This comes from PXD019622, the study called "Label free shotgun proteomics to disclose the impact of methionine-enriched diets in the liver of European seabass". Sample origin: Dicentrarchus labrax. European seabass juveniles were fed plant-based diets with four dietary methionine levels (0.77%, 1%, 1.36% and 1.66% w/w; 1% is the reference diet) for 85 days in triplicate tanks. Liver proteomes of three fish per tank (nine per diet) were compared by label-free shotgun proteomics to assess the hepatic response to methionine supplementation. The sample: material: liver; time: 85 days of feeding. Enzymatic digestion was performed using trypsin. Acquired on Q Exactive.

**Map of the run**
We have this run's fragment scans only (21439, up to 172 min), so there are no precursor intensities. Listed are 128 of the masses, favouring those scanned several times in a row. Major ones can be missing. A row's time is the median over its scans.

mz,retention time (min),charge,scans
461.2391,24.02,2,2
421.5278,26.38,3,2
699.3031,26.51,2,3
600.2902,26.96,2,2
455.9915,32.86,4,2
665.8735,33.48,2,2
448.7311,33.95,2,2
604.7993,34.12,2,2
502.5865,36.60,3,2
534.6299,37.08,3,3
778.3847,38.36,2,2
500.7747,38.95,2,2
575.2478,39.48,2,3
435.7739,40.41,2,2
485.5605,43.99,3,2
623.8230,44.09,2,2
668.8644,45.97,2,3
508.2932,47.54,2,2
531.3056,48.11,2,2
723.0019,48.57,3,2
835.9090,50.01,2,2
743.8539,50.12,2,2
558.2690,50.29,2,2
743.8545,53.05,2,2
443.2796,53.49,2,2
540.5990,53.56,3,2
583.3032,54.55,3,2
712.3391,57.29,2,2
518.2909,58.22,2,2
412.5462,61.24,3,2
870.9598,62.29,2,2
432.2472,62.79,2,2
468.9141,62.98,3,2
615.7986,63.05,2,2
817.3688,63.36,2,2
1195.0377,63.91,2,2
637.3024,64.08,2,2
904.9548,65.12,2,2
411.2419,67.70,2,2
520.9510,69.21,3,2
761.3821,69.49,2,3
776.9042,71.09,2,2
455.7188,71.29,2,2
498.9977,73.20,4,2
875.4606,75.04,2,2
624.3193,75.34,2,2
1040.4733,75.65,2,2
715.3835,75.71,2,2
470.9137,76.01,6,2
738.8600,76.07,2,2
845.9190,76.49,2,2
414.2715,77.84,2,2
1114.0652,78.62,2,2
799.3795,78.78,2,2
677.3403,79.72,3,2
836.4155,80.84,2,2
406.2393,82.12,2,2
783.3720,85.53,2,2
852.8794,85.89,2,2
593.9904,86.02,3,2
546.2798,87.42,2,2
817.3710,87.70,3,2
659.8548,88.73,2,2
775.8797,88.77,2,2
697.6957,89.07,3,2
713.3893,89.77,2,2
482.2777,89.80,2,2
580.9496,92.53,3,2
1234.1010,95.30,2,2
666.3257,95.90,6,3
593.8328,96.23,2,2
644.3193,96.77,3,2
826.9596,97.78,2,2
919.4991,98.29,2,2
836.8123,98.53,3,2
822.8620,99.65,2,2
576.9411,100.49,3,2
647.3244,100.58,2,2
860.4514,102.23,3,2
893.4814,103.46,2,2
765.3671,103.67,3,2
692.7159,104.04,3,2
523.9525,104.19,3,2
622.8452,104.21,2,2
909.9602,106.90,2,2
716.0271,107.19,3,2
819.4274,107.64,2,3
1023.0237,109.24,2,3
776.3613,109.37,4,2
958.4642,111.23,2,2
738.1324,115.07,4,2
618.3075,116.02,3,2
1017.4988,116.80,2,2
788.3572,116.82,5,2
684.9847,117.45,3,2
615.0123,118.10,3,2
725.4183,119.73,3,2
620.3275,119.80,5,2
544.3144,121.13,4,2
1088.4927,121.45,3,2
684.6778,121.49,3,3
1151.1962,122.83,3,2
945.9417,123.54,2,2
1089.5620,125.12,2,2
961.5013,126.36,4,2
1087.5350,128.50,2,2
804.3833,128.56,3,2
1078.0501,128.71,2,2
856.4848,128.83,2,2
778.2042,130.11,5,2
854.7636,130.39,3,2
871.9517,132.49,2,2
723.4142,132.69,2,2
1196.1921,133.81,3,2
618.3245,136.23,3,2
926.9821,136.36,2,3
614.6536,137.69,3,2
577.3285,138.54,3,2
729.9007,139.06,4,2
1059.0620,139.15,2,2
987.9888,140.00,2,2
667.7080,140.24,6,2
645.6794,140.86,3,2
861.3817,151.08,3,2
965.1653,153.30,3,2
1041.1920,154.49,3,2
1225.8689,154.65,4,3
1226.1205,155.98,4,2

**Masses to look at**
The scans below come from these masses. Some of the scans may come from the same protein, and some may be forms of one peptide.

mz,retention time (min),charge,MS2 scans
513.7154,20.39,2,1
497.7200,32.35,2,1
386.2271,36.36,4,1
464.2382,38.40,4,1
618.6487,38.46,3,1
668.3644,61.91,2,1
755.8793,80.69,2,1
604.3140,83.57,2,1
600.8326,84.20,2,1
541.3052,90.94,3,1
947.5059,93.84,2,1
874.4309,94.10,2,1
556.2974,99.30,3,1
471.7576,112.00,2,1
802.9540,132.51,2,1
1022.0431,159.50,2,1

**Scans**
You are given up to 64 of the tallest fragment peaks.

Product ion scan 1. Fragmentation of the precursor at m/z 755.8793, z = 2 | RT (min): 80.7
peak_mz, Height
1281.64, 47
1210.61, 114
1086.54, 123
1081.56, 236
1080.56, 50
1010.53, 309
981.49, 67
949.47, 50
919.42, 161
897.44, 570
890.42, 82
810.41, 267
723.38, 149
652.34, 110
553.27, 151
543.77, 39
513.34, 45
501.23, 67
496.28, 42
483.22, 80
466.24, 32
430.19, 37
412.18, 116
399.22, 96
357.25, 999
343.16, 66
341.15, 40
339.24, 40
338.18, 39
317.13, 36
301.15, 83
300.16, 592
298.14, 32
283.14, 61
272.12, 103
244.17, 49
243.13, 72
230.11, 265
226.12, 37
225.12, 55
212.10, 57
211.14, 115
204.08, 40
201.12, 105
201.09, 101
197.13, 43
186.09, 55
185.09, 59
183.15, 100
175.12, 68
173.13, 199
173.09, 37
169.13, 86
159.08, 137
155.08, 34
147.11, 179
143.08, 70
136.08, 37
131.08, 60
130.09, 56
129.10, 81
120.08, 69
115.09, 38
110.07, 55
Labelled peaks:
  115.09 AA-CO internal
  131.08 a2+
  136.08 imm. Y
  143.08 AA internal
  159.08 b2+
  173.09 AE-CO internal
  173.13 LS-CO internal
  175.12 y1+
  201.09 AE internal
  201.12 LS internal
  212.10 b3-H2O+
  230.11 b3+
  272.12 AAE internal
  283.14 b4-H2O+
  301.15 b4+
  338.18 y2+
  343.16 AAAE internal
  412.18 b5-H2O+
  430.19 b5+
  466.24 y3+
  483.22 b6-H2O+
  501.23 b6+
  553.27 y4+
  652.34 y5+
  723.38 y6+
  810.41 y7+
  897.44 y8+
  1010.53 y9+
  1081.56 y10+
  1210.61 y11+
  1281.64 y12+
Top hit: SAAAEALSSAVSQYR
Assignment confidence: 0.99
Other possibilities: nothing close
Source protein: GCN1 activator of EIF2AK4 (gcn1, A0A8C4H883)

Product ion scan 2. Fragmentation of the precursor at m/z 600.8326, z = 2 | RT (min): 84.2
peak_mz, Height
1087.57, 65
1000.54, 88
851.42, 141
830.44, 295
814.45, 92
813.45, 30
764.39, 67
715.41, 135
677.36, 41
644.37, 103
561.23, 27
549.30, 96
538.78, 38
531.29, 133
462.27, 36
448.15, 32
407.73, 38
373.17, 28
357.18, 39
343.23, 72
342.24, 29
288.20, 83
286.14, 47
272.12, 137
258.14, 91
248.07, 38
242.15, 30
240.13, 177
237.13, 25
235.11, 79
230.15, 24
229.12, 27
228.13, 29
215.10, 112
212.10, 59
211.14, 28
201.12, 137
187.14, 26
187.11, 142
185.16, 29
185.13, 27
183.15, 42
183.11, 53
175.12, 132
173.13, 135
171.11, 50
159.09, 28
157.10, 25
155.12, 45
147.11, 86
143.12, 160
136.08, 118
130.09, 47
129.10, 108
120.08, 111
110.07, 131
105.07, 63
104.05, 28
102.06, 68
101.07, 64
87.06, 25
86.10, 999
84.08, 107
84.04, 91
Labelled peaks:
  84.04 imm. E-H2O
  86.10 imm. L/I
  87.06 imm. N
  102.06 imm. E
  143.12 GI-CO internal
  171.11 GI internal
  173.13 a2+
  175.12 y1+
  183.11 b2-H2O+
  185.13 AI internal
  201.12 b2+
  228.13 IN internal
  229.12 ID internal
  230.15 a3+
  240.13 b3-H2O+
  258.14 b3+
  286.14 GID internal
  288.20 y2+
  357.18 INE internal
  373.17 SGID internal
  531.29 y4+
  644.37 y5+
  715.41 y6+
  830.44 y7+
  1000.54 y9+
  1087.57 y10+
Top hit: LSGIDAINEIR
Assignment confidence: 0.99
Other possibilities: nothing close
Source protein: Dual specificity protein phosphatase 23 (dusp23b, A0A8P4JXR9)

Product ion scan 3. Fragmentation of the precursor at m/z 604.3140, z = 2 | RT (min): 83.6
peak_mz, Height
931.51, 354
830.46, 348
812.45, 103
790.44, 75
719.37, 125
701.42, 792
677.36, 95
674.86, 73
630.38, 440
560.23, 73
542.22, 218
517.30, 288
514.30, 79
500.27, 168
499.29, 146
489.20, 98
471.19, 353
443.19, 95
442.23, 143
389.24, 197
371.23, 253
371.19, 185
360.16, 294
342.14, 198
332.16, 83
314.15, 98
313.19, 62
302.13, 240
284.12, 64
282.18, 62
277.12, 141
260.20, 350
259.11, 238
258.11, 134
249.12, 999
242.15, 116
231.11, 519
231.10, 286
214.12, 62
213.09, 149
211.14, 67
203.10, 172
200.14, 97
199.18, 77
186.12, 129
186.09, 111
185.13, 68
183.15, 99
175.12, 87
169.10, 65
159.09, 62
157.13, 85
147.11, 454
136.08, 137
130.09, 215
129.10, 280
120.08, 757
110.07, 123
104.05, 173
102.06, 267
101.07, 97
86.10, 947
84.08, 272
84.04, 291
Labelled peaks:
  84.04 imm. E-H2O
  84.08 imm. K-NH3
  86.10 imm. L/I
  101.07 imm. Q
  102.06 a1+
  120.08 imm. F
  129.10 y1-H2O+
  130.09 y1-NH3+
  147.11 y1+
  157.13 AL-CO internal
  185.13 AL internal
  203.10 TE-CO internal
  213.09 TE-H2O internal
  231.10 TE internal
  242.15 LQ internal
  249.12 a2+
  258.11 QE internal
  259.11 b2-H2O+
  260.20 y2+
  277.12 b2+
  284.12 TEA-H2O internal
  302.13 TEA internal
  313.19 ALQ internal
  360.16 b3-H2O+
  371.19 LQE internal
  371.23 y3-H2O+
  389.24 y3+
  442.23 EALQ internal
  489.20 b4-H2O+
  499.29 y4-H2O+
  500.27 y4-NH3+
  517.30 y4+
  560.23 b5-H2O+
  630.38 y5+
  701.42 y6+
  812.45 y7-H2O+
  830.46 y7+
  931.51 y8+
Top hit: EFTEALQELK
Assignment confidence: 0.99
Other possibilities: nothing close
Source protein: MacroH2A.1 histone (LOC127364742, A0A8C4ESS2)

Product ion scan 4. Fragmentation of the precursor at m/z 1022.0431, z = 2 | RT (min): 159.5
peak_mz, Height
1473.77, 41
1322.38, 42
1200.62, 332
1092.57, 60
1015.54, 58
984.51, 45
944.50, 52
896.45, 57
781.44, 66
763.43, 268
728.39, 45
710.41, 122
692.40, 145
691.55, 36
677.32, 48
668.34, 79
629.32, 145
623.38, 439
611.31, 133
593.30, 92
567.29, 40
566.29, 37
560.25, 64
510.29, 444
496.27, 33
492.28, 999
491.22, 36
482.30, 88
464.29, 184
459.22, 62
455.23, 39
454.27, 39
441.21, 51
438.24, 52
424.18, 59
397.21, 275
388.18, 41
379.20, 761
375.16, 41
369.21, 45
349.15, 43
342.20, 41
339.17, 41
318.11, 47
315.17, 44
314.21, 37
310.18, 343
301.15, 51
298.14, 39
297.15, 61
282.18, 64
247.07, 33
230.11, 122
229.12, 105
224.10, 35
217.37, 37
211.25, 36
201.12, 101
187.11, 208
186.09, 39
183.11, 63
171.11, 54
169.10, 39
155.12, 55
Labelled peaks:
  169.10 y2-H2O+
  171.11 AV internal
  183.11 a2+
  186.09 AN internal
  187.11 y2+
  201.12 SL internal
  230.11 TQ internal
  282.18 a3+
  297.15 y3-H2O+
  298.14 y3-NH3+
  301.15 TQA internal
  310.18 b3+
  314.21 SLL internal
  315.17 y3+
  349.15 YAN internal
  369.21 a4+
  379.20 b4-H2O+
  388.18 GTTQ internal
  397.21 b4+
  482.30 a5+
  492.28 b5-H2O+
  510.29 b5+
  623.38 b6+
  692.40 b7-H2O+
  710.41 b7+
  763.43 b8-H2O+
  781.44 b8+
  944.50 b9+
  1015.54 b10+
  1200.62 b12+
Top hit: [Gln->pyro-Glu]-QVVSLLSAYANAVGLGTTQAP
Assignment confidence: 0.99
Other possibilities: nothing close
Source protein: MICOS complex subunit MIC60 (immt, A0A8C4DWH4)

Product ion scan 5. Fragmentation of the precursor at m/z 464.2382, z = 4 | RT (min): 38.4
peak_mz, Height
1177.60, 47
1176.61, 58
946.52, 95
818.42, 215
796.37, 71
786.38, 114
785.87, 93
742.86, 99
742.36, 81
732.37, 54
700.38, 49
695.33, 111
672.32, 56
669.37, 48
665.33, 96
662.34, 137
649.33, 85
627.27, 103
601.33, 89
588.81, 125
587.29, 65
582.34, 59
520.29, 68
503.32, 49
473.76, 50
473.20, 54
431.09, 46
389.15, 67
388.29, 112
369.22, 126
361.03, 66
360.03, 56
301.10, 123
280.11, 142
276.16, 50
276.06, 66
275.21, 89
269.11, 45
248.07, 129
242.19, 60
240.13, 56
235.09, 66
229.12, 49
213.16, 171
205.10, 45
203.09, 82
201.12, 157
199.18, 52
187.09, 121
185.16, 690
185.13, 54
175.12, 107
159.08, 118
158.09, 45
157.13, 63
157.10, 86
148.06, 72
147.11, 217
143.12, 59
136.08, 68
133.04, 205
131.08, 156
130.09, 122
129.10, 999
Labelled peaks:
  129.10 y1-H2O+
  130.09 y1-NH3+
  133.04 imm. C(cam)
  147.11 y1+
  185.16 a2+
  213.16 b2+
  275.21 y2+
  388.29 y3+
  473.76 y8++
  503.32 y4+
  588.81 y10++
  662.34 y11++
  742.36 y12++
  742.86 y12++ 13C
  785.87 y13++
  786.38 y13++ 13C
  818.42 y7+
  946.52 y8+
  1176.61 y10+
Top hit: VIASC[Carbamidomethyl]FTEKGEEDLKK
Assignment confidence: 0.99
Other possibilities: nothing close
Source protein: Retinol dehydrogenase 3 (LOC127378845, A0A8C4HDH0)

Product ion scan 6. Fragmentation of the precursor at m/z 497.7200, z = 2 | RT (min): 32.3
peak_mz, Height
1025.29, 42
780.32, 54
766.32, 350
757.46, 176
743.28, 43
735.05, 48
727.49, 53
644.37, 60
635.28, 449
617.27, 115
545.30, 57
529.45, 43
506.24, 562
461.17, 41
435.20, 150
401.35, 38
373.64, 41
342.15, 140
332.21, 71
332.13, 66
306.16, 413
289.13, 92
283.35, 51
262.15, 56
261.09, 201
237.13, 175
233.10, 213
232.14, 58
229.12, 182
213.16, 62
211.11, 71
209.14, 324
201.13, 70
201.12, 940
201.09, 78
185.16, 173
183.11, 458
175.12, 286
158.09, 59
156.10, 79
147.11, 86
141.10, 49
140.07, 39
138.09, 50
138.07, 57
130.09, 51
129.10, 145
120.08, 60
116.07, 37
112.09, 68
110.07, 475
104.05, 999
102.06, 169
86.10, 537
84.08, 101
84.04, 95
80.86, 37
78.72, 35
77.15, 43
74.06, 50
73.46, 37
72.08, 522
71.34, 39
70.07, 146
Labelled peaks:
  72.08 imm. V
  84.04 imm. E-H2O
  102.06 a1+
  104.05 imm. M
  112.09 imm. R-NH3
  158.09 y1-NH3+
  175.12 y1+
  201.09 EA internal
  201.12 a2+
  211.11 b2-H2O+
  229.12 b2+
  233.10 ME-CO internal
  261.09 ME internal
  289.13 y2-NH3+
  306.16 y2+
  332.13 MEA internal
  342.15 b3-H2O+
  435.20 y3+
  461.17 MEAE internal
  506.24 y4+
  617.27 y5-H2O+
  635.28 y5+
  766.32 y6+
Top hit: EVMEAEMR
Assignment confidence: 0.99
Other possibilities: nothing close
Source protein: MICOS complex subunit MIC60 (immt, A0A8C4DWH4)

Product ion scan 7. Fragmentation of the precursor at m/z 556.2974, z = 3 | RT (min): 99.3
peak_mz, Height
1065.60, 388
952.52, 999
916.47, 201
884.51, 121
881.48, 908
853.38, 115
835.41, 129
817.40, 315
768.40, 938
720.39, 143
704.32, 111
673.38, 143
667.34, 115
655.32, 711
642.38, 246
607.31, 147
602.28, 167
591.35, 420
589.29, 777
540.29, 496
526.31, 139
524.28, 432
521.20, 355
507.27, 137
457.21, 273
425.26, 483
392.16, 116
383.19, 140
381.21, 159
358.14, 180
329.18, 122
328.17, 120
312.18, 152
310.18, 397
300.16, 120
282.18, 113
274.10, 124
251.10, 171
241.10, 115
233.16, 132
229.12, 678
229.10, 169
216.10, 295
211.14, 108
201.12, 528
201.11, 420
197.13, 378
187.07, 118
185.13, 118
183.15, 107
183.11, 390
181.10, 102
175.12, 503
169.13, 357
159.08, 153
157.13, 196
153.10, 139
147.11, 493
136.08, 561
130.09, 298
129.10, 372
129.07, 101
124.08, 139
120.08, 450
Labelled peaks:
  175.12 y1+
  201.12 a2+
  229.12 b2+
  274.10 DAS internal
  300.16 b3+
  312.18 y2+
  329.18 SQL internal
  425.26 y3+
  540.29 y4+
  602.28 b6+
  655.32 y5+
  768.40 y6+
  881.48 y7+
  952.52 y8+
  1065.60 y9+
Top hit: LDASSQLALIDDLHR
Assignment confidence: 0.99
Other possibilities: nothing close
Source protein: GCN1 activator of EIF2AK4 (gcn1, A0A8C4H883)

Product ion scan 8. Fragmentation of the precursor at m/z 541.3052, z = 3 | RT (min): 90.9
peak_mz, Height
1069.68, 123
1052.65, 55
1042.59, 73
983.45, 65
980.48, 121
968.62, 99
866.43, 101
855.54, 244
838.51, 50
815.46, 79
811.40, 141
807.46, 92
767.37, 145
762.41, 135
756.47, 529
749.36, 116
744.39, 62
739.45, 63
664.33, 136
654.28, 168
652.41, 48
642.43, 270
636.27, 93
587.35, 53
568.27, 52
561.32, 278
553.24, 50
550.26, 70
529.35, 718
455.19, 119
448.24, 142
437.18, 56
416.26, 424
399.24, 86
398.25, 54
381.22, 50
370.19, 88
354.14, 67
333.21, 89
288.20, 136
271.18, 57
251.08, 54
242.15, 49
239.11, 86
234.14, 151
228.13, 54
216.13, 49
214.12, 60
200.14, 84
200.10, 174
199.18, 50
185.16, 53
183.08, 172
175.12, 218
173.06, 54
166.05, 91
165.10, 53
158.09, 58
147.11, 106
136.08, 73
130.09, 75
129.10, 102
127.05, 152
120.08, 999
Labelled peaks:
  158.09 y1-NH3+
  175.12 y1+
  183.08 b2-NH3+
  200.10 b2+
  200.14 NL-CO internal
  214.12 VN internal
  228.13 NL internal
  239.11 HT internal
  242.15 LQ internal
  271.18 y2-NH3+
  288.20 y2+
  354.14 SEH internal
  398.25 y3-H2O+
  399.24 y3-NH3+
  416.26 y3+
  455.19 SEHT internal
  529.35 y4+
  553.24 b5+
  636.27 b6-H2O+
  642.43 y5+
  654.28 b6+
  739.45 y6-NH3+
  749.36 b7-H2O+
  756.47 y6+
  767.37 b7+
  838.51 y7-NH3+
  855.54 y7+
  866.43 b8+
  968.62 y8+
  980.48 b9+
  1052.65 y9-NH3+
  1069.68 y9+
Top hit: AQSEHTIVNLLQLR
Assignment confidence: 0.99
Other possibilities: nothing close
Source protein: GCN1 activator of EIF2AK4 (gcn1, A0A8C4H883)

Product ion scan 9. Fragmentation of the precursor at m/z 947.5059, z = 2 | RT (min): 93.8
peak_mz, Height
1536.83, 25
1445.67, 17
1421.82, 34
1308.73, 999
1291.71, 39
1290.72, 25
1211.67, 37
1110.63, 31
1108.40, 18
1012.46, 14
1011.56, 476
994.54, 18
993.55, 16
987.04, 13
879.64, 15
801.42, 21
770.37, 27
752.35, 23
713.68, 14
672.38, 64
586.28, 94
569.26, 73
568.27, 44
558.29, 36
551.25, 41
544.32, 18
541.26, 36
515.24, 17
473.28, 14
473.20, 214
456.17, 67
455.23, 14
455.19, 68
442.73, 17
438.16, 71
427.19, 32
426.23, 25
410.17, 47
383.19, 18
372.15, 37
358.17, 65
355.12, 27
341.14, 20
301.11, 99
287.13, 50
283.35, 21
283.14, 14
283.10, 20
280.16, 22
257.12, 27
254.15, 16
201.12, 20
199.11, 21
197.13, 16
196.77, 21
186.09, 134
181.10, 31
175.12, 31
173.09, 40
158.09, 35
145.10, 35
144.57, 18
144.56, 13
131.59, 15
Labelled peaks:
  145.10 a2+
  158.09 y1-NH3+
  173.09 b2+
  175.12 y1+
  181.10 PT-H2O internal
  186.09 AN internal
  197.13 VP internal
  199.11 PT internal
  201.12 TV internal
  257.12 ANA internal
  287.13 b3+
  301.11 NAD internal
  341.14 b4-NH3+
  358.17 b4+
  372.15 ANAD internal
  455.19 b5-H2O+
  456.17 b5-NH3+
  473.20 b5+
  473.28 y4+
  544.32 y5+
  558.29 a6+
  568.27 b6-H2O+
  569.26 b6-NH3+
  586.28 b6+
  672.38 y7+
  801.42 y8+
  993.55 y10-H2O+
  994.54 y10-NH3+
  1011.56 y10+
  1110.63 y11+
  1211.67 y12+
  1290.72 y13-H2O+
  1291.71 y13-NH3+
  1308.73 y13+
  1421.82 y14+
  1536.83 y15+
Top hit: TANADIPTVPLEGAAQAVR
Assignment confidence: 0.99
Other possibilities: nothing close
Source protein: MICOS complex subunit MIC60 (immt, A0A8C4DWH4)

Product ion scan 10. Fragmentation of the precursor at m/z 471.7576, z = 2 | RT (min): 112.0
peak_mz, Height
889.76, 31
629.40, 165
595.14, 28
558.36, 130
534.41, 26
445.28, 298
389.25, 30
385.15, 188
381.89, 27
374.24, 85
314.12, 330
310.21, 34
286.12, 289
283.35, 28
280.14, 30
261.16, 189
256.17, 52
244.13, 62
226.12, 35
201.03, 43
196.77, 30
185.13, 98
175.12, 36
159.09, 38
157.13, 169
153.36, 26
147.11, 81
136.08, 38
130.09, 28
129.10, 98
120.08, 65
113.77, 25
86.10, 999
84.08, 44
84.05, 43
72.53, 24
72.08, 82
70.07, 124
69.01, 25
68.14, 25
Labelled peaks:
  84.08 imm. K-NH3
  86.10 imm. L/I
  129.10 y1-H2O+
  130.09 y1-NH3+
  147.11 y1+
  157.13 IA-CO internal
  185.13 IA internal
  201.03 b2+
  244.13 y2-NH3+
  256.17 ALA internal
  261.16 y2+
  286.12 a3+
  314.12 b3+
  374.24 y3+
  385.15 b4+
  445.28 y4+
  558.36 y5+
  629.40 y6+
Top hit: C[Pyro-carbamidomethyl]GIALALNK
Assignment confidence: 0.75
Other possibilities: nothing close
Source protein: GCN1 activator of EIF2AK4 (gcn1, A0A8C4H883), if the peptide is right

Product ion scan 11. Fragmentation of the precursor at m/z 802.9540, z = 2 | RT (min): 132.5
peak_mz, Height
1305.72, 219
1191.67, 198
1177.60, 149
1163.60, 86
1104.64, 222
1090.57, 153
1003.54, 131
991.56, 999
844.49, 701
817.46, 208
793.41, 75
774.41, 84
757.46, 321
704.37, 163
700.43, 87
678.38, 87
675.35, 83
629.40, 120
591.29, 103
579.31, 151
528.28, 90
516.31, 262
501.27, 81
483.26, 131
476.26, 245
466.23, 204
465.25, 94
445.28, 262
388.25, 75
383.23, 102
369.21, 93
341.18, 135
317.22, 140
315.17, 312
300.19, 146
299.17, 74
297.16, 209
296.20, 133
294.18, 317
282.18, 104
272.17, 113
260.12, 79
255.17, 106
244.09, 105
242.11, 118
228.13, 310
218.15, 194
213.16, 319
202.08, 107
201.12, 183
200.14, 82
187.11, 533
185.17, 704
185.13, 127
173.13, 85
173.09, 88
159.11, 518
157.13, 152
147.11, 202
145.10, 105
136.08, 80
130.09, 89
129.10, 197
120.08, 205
Labelled peaks: none
Top hit: no reliable match

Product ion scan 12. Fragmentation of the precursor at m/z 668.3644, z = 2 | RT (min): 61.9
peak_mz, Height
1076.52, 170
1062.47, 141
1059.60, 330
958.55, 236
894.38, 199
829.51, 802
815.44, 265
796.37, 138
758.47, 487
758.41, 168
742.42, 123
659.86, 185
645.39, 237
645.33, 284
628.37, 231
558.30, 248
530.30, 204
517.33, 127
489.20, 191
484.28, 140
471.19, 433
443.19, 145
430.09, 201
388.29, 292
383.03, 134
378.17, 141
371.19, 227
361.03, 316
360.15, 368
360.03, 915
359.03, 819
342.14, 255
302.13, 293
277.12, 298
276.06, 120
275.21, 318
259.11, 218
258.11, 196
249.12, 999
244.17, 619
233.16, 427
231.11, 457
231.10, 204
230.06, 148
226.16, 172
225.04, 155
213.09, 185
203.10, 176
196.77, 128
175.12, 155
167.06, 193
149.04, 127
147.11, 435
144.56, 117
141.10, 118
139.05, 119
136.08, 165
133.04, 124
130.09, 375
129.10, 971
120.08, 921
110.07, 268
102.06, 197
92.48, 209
Compared with scan 3, this peptide measures about 128.10 Da heavier. Shared peaks include that scan's b2+ and y1+. Shifted by that mass: that scan's y2+ to 388.29 (y3+ here), y3+ to 517.33 (y4+ here), y4+ to 645.39 (y5+ here), y5+ to 758.47 (y6+ here), y6+ to 829.51 (y7+ here).
Labelled peaks:
  102.06 a1+
  120.08 imm. F
  129.10 y1-H2O+
  130.09 y1-NH3+
  147.11 y1+
  203.10 TE-CO internal
  213.09 TE-H2O internal
  231.10 TE internal
  249.12 a2+
  258.11 QE internal
  259.11 b2-H2O+
  275.21 y2+
  277.12 b2+
  302.13 TEA internal
  360.15 b3-H2O+
  371.19 LQE internal
  378.17 b3+
  388.29 y3+
  484.28 LQEL internal
  489.20 b4-H2O+
  517.33 y4+
  530.30 y9++
  628.37 y5-NH3+
  645.39 y5+
  758.47 y6+
  829.51 y7+
  958.55 y8+
  1059.60 y9+
Top hit: EFTEALQELKK
Assignment confidence: 0.99
Other possibilities: nothing close
Source protein: MacroH2A.1 histone (LOC127364742, A0A8C4ESS2)

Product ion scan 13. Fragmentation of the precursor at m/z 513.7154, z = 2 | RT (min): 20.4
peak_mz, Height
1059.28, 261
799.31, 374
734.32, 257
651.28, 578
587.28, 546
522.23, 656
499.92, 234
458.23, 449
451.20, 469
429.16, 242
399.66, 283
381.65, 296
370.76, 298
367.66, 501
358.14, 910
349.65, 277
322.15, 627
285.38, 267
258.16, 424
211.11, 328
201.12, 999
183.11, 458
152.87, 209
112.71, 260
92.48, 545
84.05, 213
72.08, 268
Labelled peaks:
  72.08 imm. V
  84.05 imm. E-H2O
  201.12 a2+
  211.11 b2-H2O+
  258.16 y2-CH4SO+
  322.15 y2+
  358.14 b3-H2O+
  367.66 y6-CH4SO++
  399.66 y6++
  451.20 y3+
  458.23 y4-CH4SO+
  522.23 y4+
  587.28 y5-CH4SO+
  651.28 y5+
  734.32 y6-CH4SO+
Top hit: EVM[Oxidation]EAEM[Oxidation]R
Assignment confidence: 0.99
Other possibilities: nothing close
Source protein: MICOS complex subunit MIC60 (immt, A0A8C4DWH4)

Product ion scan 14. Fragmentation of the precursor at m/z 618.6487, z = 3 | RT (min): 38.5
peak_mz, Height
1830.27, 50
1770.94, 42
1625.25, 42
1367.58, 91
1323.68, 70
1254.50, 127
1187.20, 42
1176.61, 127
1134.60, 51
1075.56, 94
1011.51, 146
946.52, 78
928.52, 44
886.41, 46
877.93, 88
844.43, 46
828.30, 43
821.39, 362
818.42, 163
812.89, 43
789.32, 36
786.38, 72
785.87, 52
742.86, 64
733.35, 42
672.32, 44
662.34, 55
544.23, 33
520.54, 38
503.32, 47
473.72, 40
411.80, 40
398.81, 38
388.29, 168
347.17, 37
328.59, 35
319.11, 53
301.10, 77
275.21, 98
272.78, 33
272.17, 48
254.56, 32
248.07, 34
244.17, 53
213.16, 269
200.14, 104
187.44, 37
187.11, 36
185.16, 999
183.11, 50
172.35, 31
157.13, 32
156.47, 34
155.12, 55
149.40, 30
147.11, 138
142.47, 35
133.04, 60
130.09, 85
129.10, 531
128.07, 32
The same neutral mass as scan 5, in a different charge state and at about the same time. Shared peaks include scan 5's y2+, y3+, y4+, y7+, y8+, y10+, y11++ and y13++.
Labelled peaks:
  129.10 y1-H2O+
  130.09 y1-NH3+
  133.04 imm. C(cam)
  147.11 y1+
  185.16 a2+
  213.16 b2+
  248.07 SC[Carbamidomethyl] internal
  275.21 y2+
  301.10 ASC[Carbamidomethyl]-H2O internal
  319.11 ASC[Carbamidomethyl] internal
  388.29 y3+
  503.32 y4+
  662.34 y11++
  733.35 y12-H2O++
  785.87 y13++
  786.38 y13++ 13C
  818.42 y7+
  821.39 y14++
  877.93 y15++
  928.52 y8-H2O+
  946.52 y8+
  1075.56 y9+
  1176.61 y10+
  1323.68 y11+
Top hit: VIASC[Carbamidomethyl]FTEKGEEDLKK
Assignment confidence: 0.99
Other possibilities: nothing close
Source protein: Retinol dehydrogenase 3 (LOC127378845, A0A8C4HDH0)

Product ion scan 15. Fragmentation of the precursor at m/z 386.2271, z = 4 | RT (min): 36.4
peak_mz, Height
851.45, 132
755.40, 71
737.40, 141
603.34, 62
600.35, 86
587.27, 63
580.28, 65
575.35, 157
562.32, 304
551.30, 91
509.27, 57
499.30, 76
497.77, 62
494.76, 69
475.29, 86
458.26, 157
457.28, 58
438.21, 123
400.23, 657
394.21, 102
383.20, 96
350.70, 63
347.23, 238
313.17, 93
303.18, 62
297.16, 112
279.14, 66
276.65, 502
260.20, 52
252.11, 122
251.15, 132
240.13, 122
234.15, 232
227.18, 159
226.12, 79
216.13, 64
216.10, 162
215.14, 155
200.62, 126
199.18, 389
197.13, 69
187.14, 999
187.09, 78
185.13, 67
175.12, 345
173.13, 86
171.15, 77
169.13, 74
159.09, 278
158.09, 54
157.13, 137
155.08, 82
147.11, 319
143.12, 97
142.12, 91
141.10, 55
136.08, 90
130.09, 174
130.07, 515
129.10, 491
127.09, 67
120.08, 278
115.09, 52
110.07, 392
Labelled peaks:
  110.07 imm. H
  158.09 y1-NH3+
  175.12 y1+
  187.14 a2+
  197.13 b2-H2O+
  200.62 y3++
  215.14 b2+
  303.18 y2+
  383.20 y3-NH3+
  400.23 y3+
  494.76 y8++
  499.30 y4+
  551.30 y9++
  600.35 y5+
  737.40 y6+
  851.45 y7+
Top hit: TILLLHNHTVPQR
Assignment confidence: 0.99
Other possibilities: nothing close
Source protein: GCN1 activator of EIF2AK4 (gcn1, A0A8C4H883)

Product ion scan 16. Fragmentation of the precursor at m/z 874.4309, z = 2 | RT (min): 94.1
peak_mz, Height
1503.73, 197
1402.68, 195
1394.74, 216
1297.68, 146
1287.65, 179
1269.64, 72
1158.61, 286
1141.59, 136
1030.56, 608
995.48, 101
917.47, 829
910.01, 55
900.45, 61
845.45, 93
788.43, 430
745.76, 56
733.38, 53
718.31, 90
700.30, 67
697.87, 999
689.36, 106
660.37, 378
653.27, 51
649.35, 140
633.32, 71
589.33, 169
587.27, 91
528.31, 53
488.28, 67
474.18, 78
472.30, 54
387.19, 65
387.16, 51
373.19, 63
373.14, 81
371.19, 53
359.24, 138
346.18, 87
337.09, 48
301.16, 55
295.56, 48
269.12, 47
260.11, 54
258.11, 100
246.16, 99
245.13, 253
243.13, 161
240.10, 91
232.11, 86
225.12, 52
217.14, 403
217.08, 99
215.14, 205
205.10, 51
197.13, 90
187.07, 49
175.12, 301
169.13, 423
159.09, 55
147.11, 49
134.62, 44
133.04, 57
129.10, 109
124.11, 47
Labelled peaks:
  175.12 y1+
  215.14 LE-CO internal
  217.08 TD internal
  217.14 a2+
  225.12 LE-H2O internal
  240.10 EQ-H2O internal
  243.13 LE internal
  245.13 b2+
  246.16 y2+
  258.11 EQ internal
  346.18 b3+
  359.24 y3+
  371.19 EQL internal
  373.14 DEQ internal
  474.18 TDEQ internal
  488.28 y4+
  589.33 y5+
  660.37 y6+
  700.30 b6-H2O+
  718.31 b6+
  788.43 y7+
  900.45 y8-NH3+
  917.47 y8+
  1030.56 y9+
  1141.59 y10-NH3+
  1158.61 y10+
  1269.64 y11-H2O+
  1287.65 y11+
  1402.68 y12+
  1503.73 y13+
Top hit: LMTDEQLEQATELAR
Assignment confidence: 0.99
Other possibilities: nothing close
Source protein: Mitochondrial ribosomal protein S22 (mrps22, A0A8C4HUK2)

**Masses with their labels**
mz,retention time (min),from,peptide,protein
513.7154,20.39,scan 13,EVM[Oxidation]EAEM[Oxidation]R,immt
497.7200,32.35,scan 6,EVMEAEMR,immt
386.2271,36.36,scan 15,TILLLHNHTVPQR,gcn1
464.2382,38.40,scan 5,VIASC[Carbamidomethyl]FTEKGEEDLKK,Retinol dehydrogenase 3 (A0A8C4HDH0)
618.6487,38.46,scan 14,VIASC[Carbamidomethyl]FTEKGEEDLKK,Retinol dehydrogenase 3 (A0A8C4HDH0)
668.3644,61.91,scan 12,EFTEALQELKK,MacroH2A.1 histone (A0A8C4ESS2)
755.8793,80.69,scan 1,SAAAEALSSAVSQYR,gcn1
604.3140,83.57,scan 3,EFTEALQELK,MacroH2A.1 histone (A0A8C4ESS2)
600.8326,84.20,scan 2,LSGIDAINEIR,dusp23b
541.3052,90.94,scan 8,AQSEHTIVNLLQLR,gcn1
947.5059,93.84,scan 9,TANADIPTVPLEGAAQAVR,immt
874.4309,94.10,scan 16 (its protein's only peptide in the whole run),LMTDEQLEQATELAR,mrps22 (rests on one peptide)
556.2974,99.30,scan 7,LDASSQLALIDDLHR,gcn1
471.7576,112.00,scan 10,C[Pyro-carbamidomethyl]GIALALNK (uncertain),"gcn1, if the peptide is right"
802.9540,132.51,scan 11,no label,-
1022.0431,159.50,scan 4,[Gln->pyro-Glu]-QVVSLLSAYANAVGLGTTQAP,immt

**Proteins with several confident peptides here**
- Scans 1, 7, 8 and 15: 4 peptides of GCN1 activator of EIF2AK4 (gcn1, A0A8C4H883). These scans cover residues 950-962, 1175-1189, 2221-2235 and 2610-2623 of its 2671 residues. Scan 10 may belong here too.
- Scans 3 and 12: 2 peptides of MacroH2A.1 histone (LOC127364742, A0A8C4ESS2). These scans cover residues 248-258 of its 380 residues.
- Scans 4, 6, 9 and 13: 3 peptides of MICOS complex subunit MIC60 (immt, A0A8C4DWH4). These scans cover residues 485-492, 594-612 and 748-768 of its 768 residues.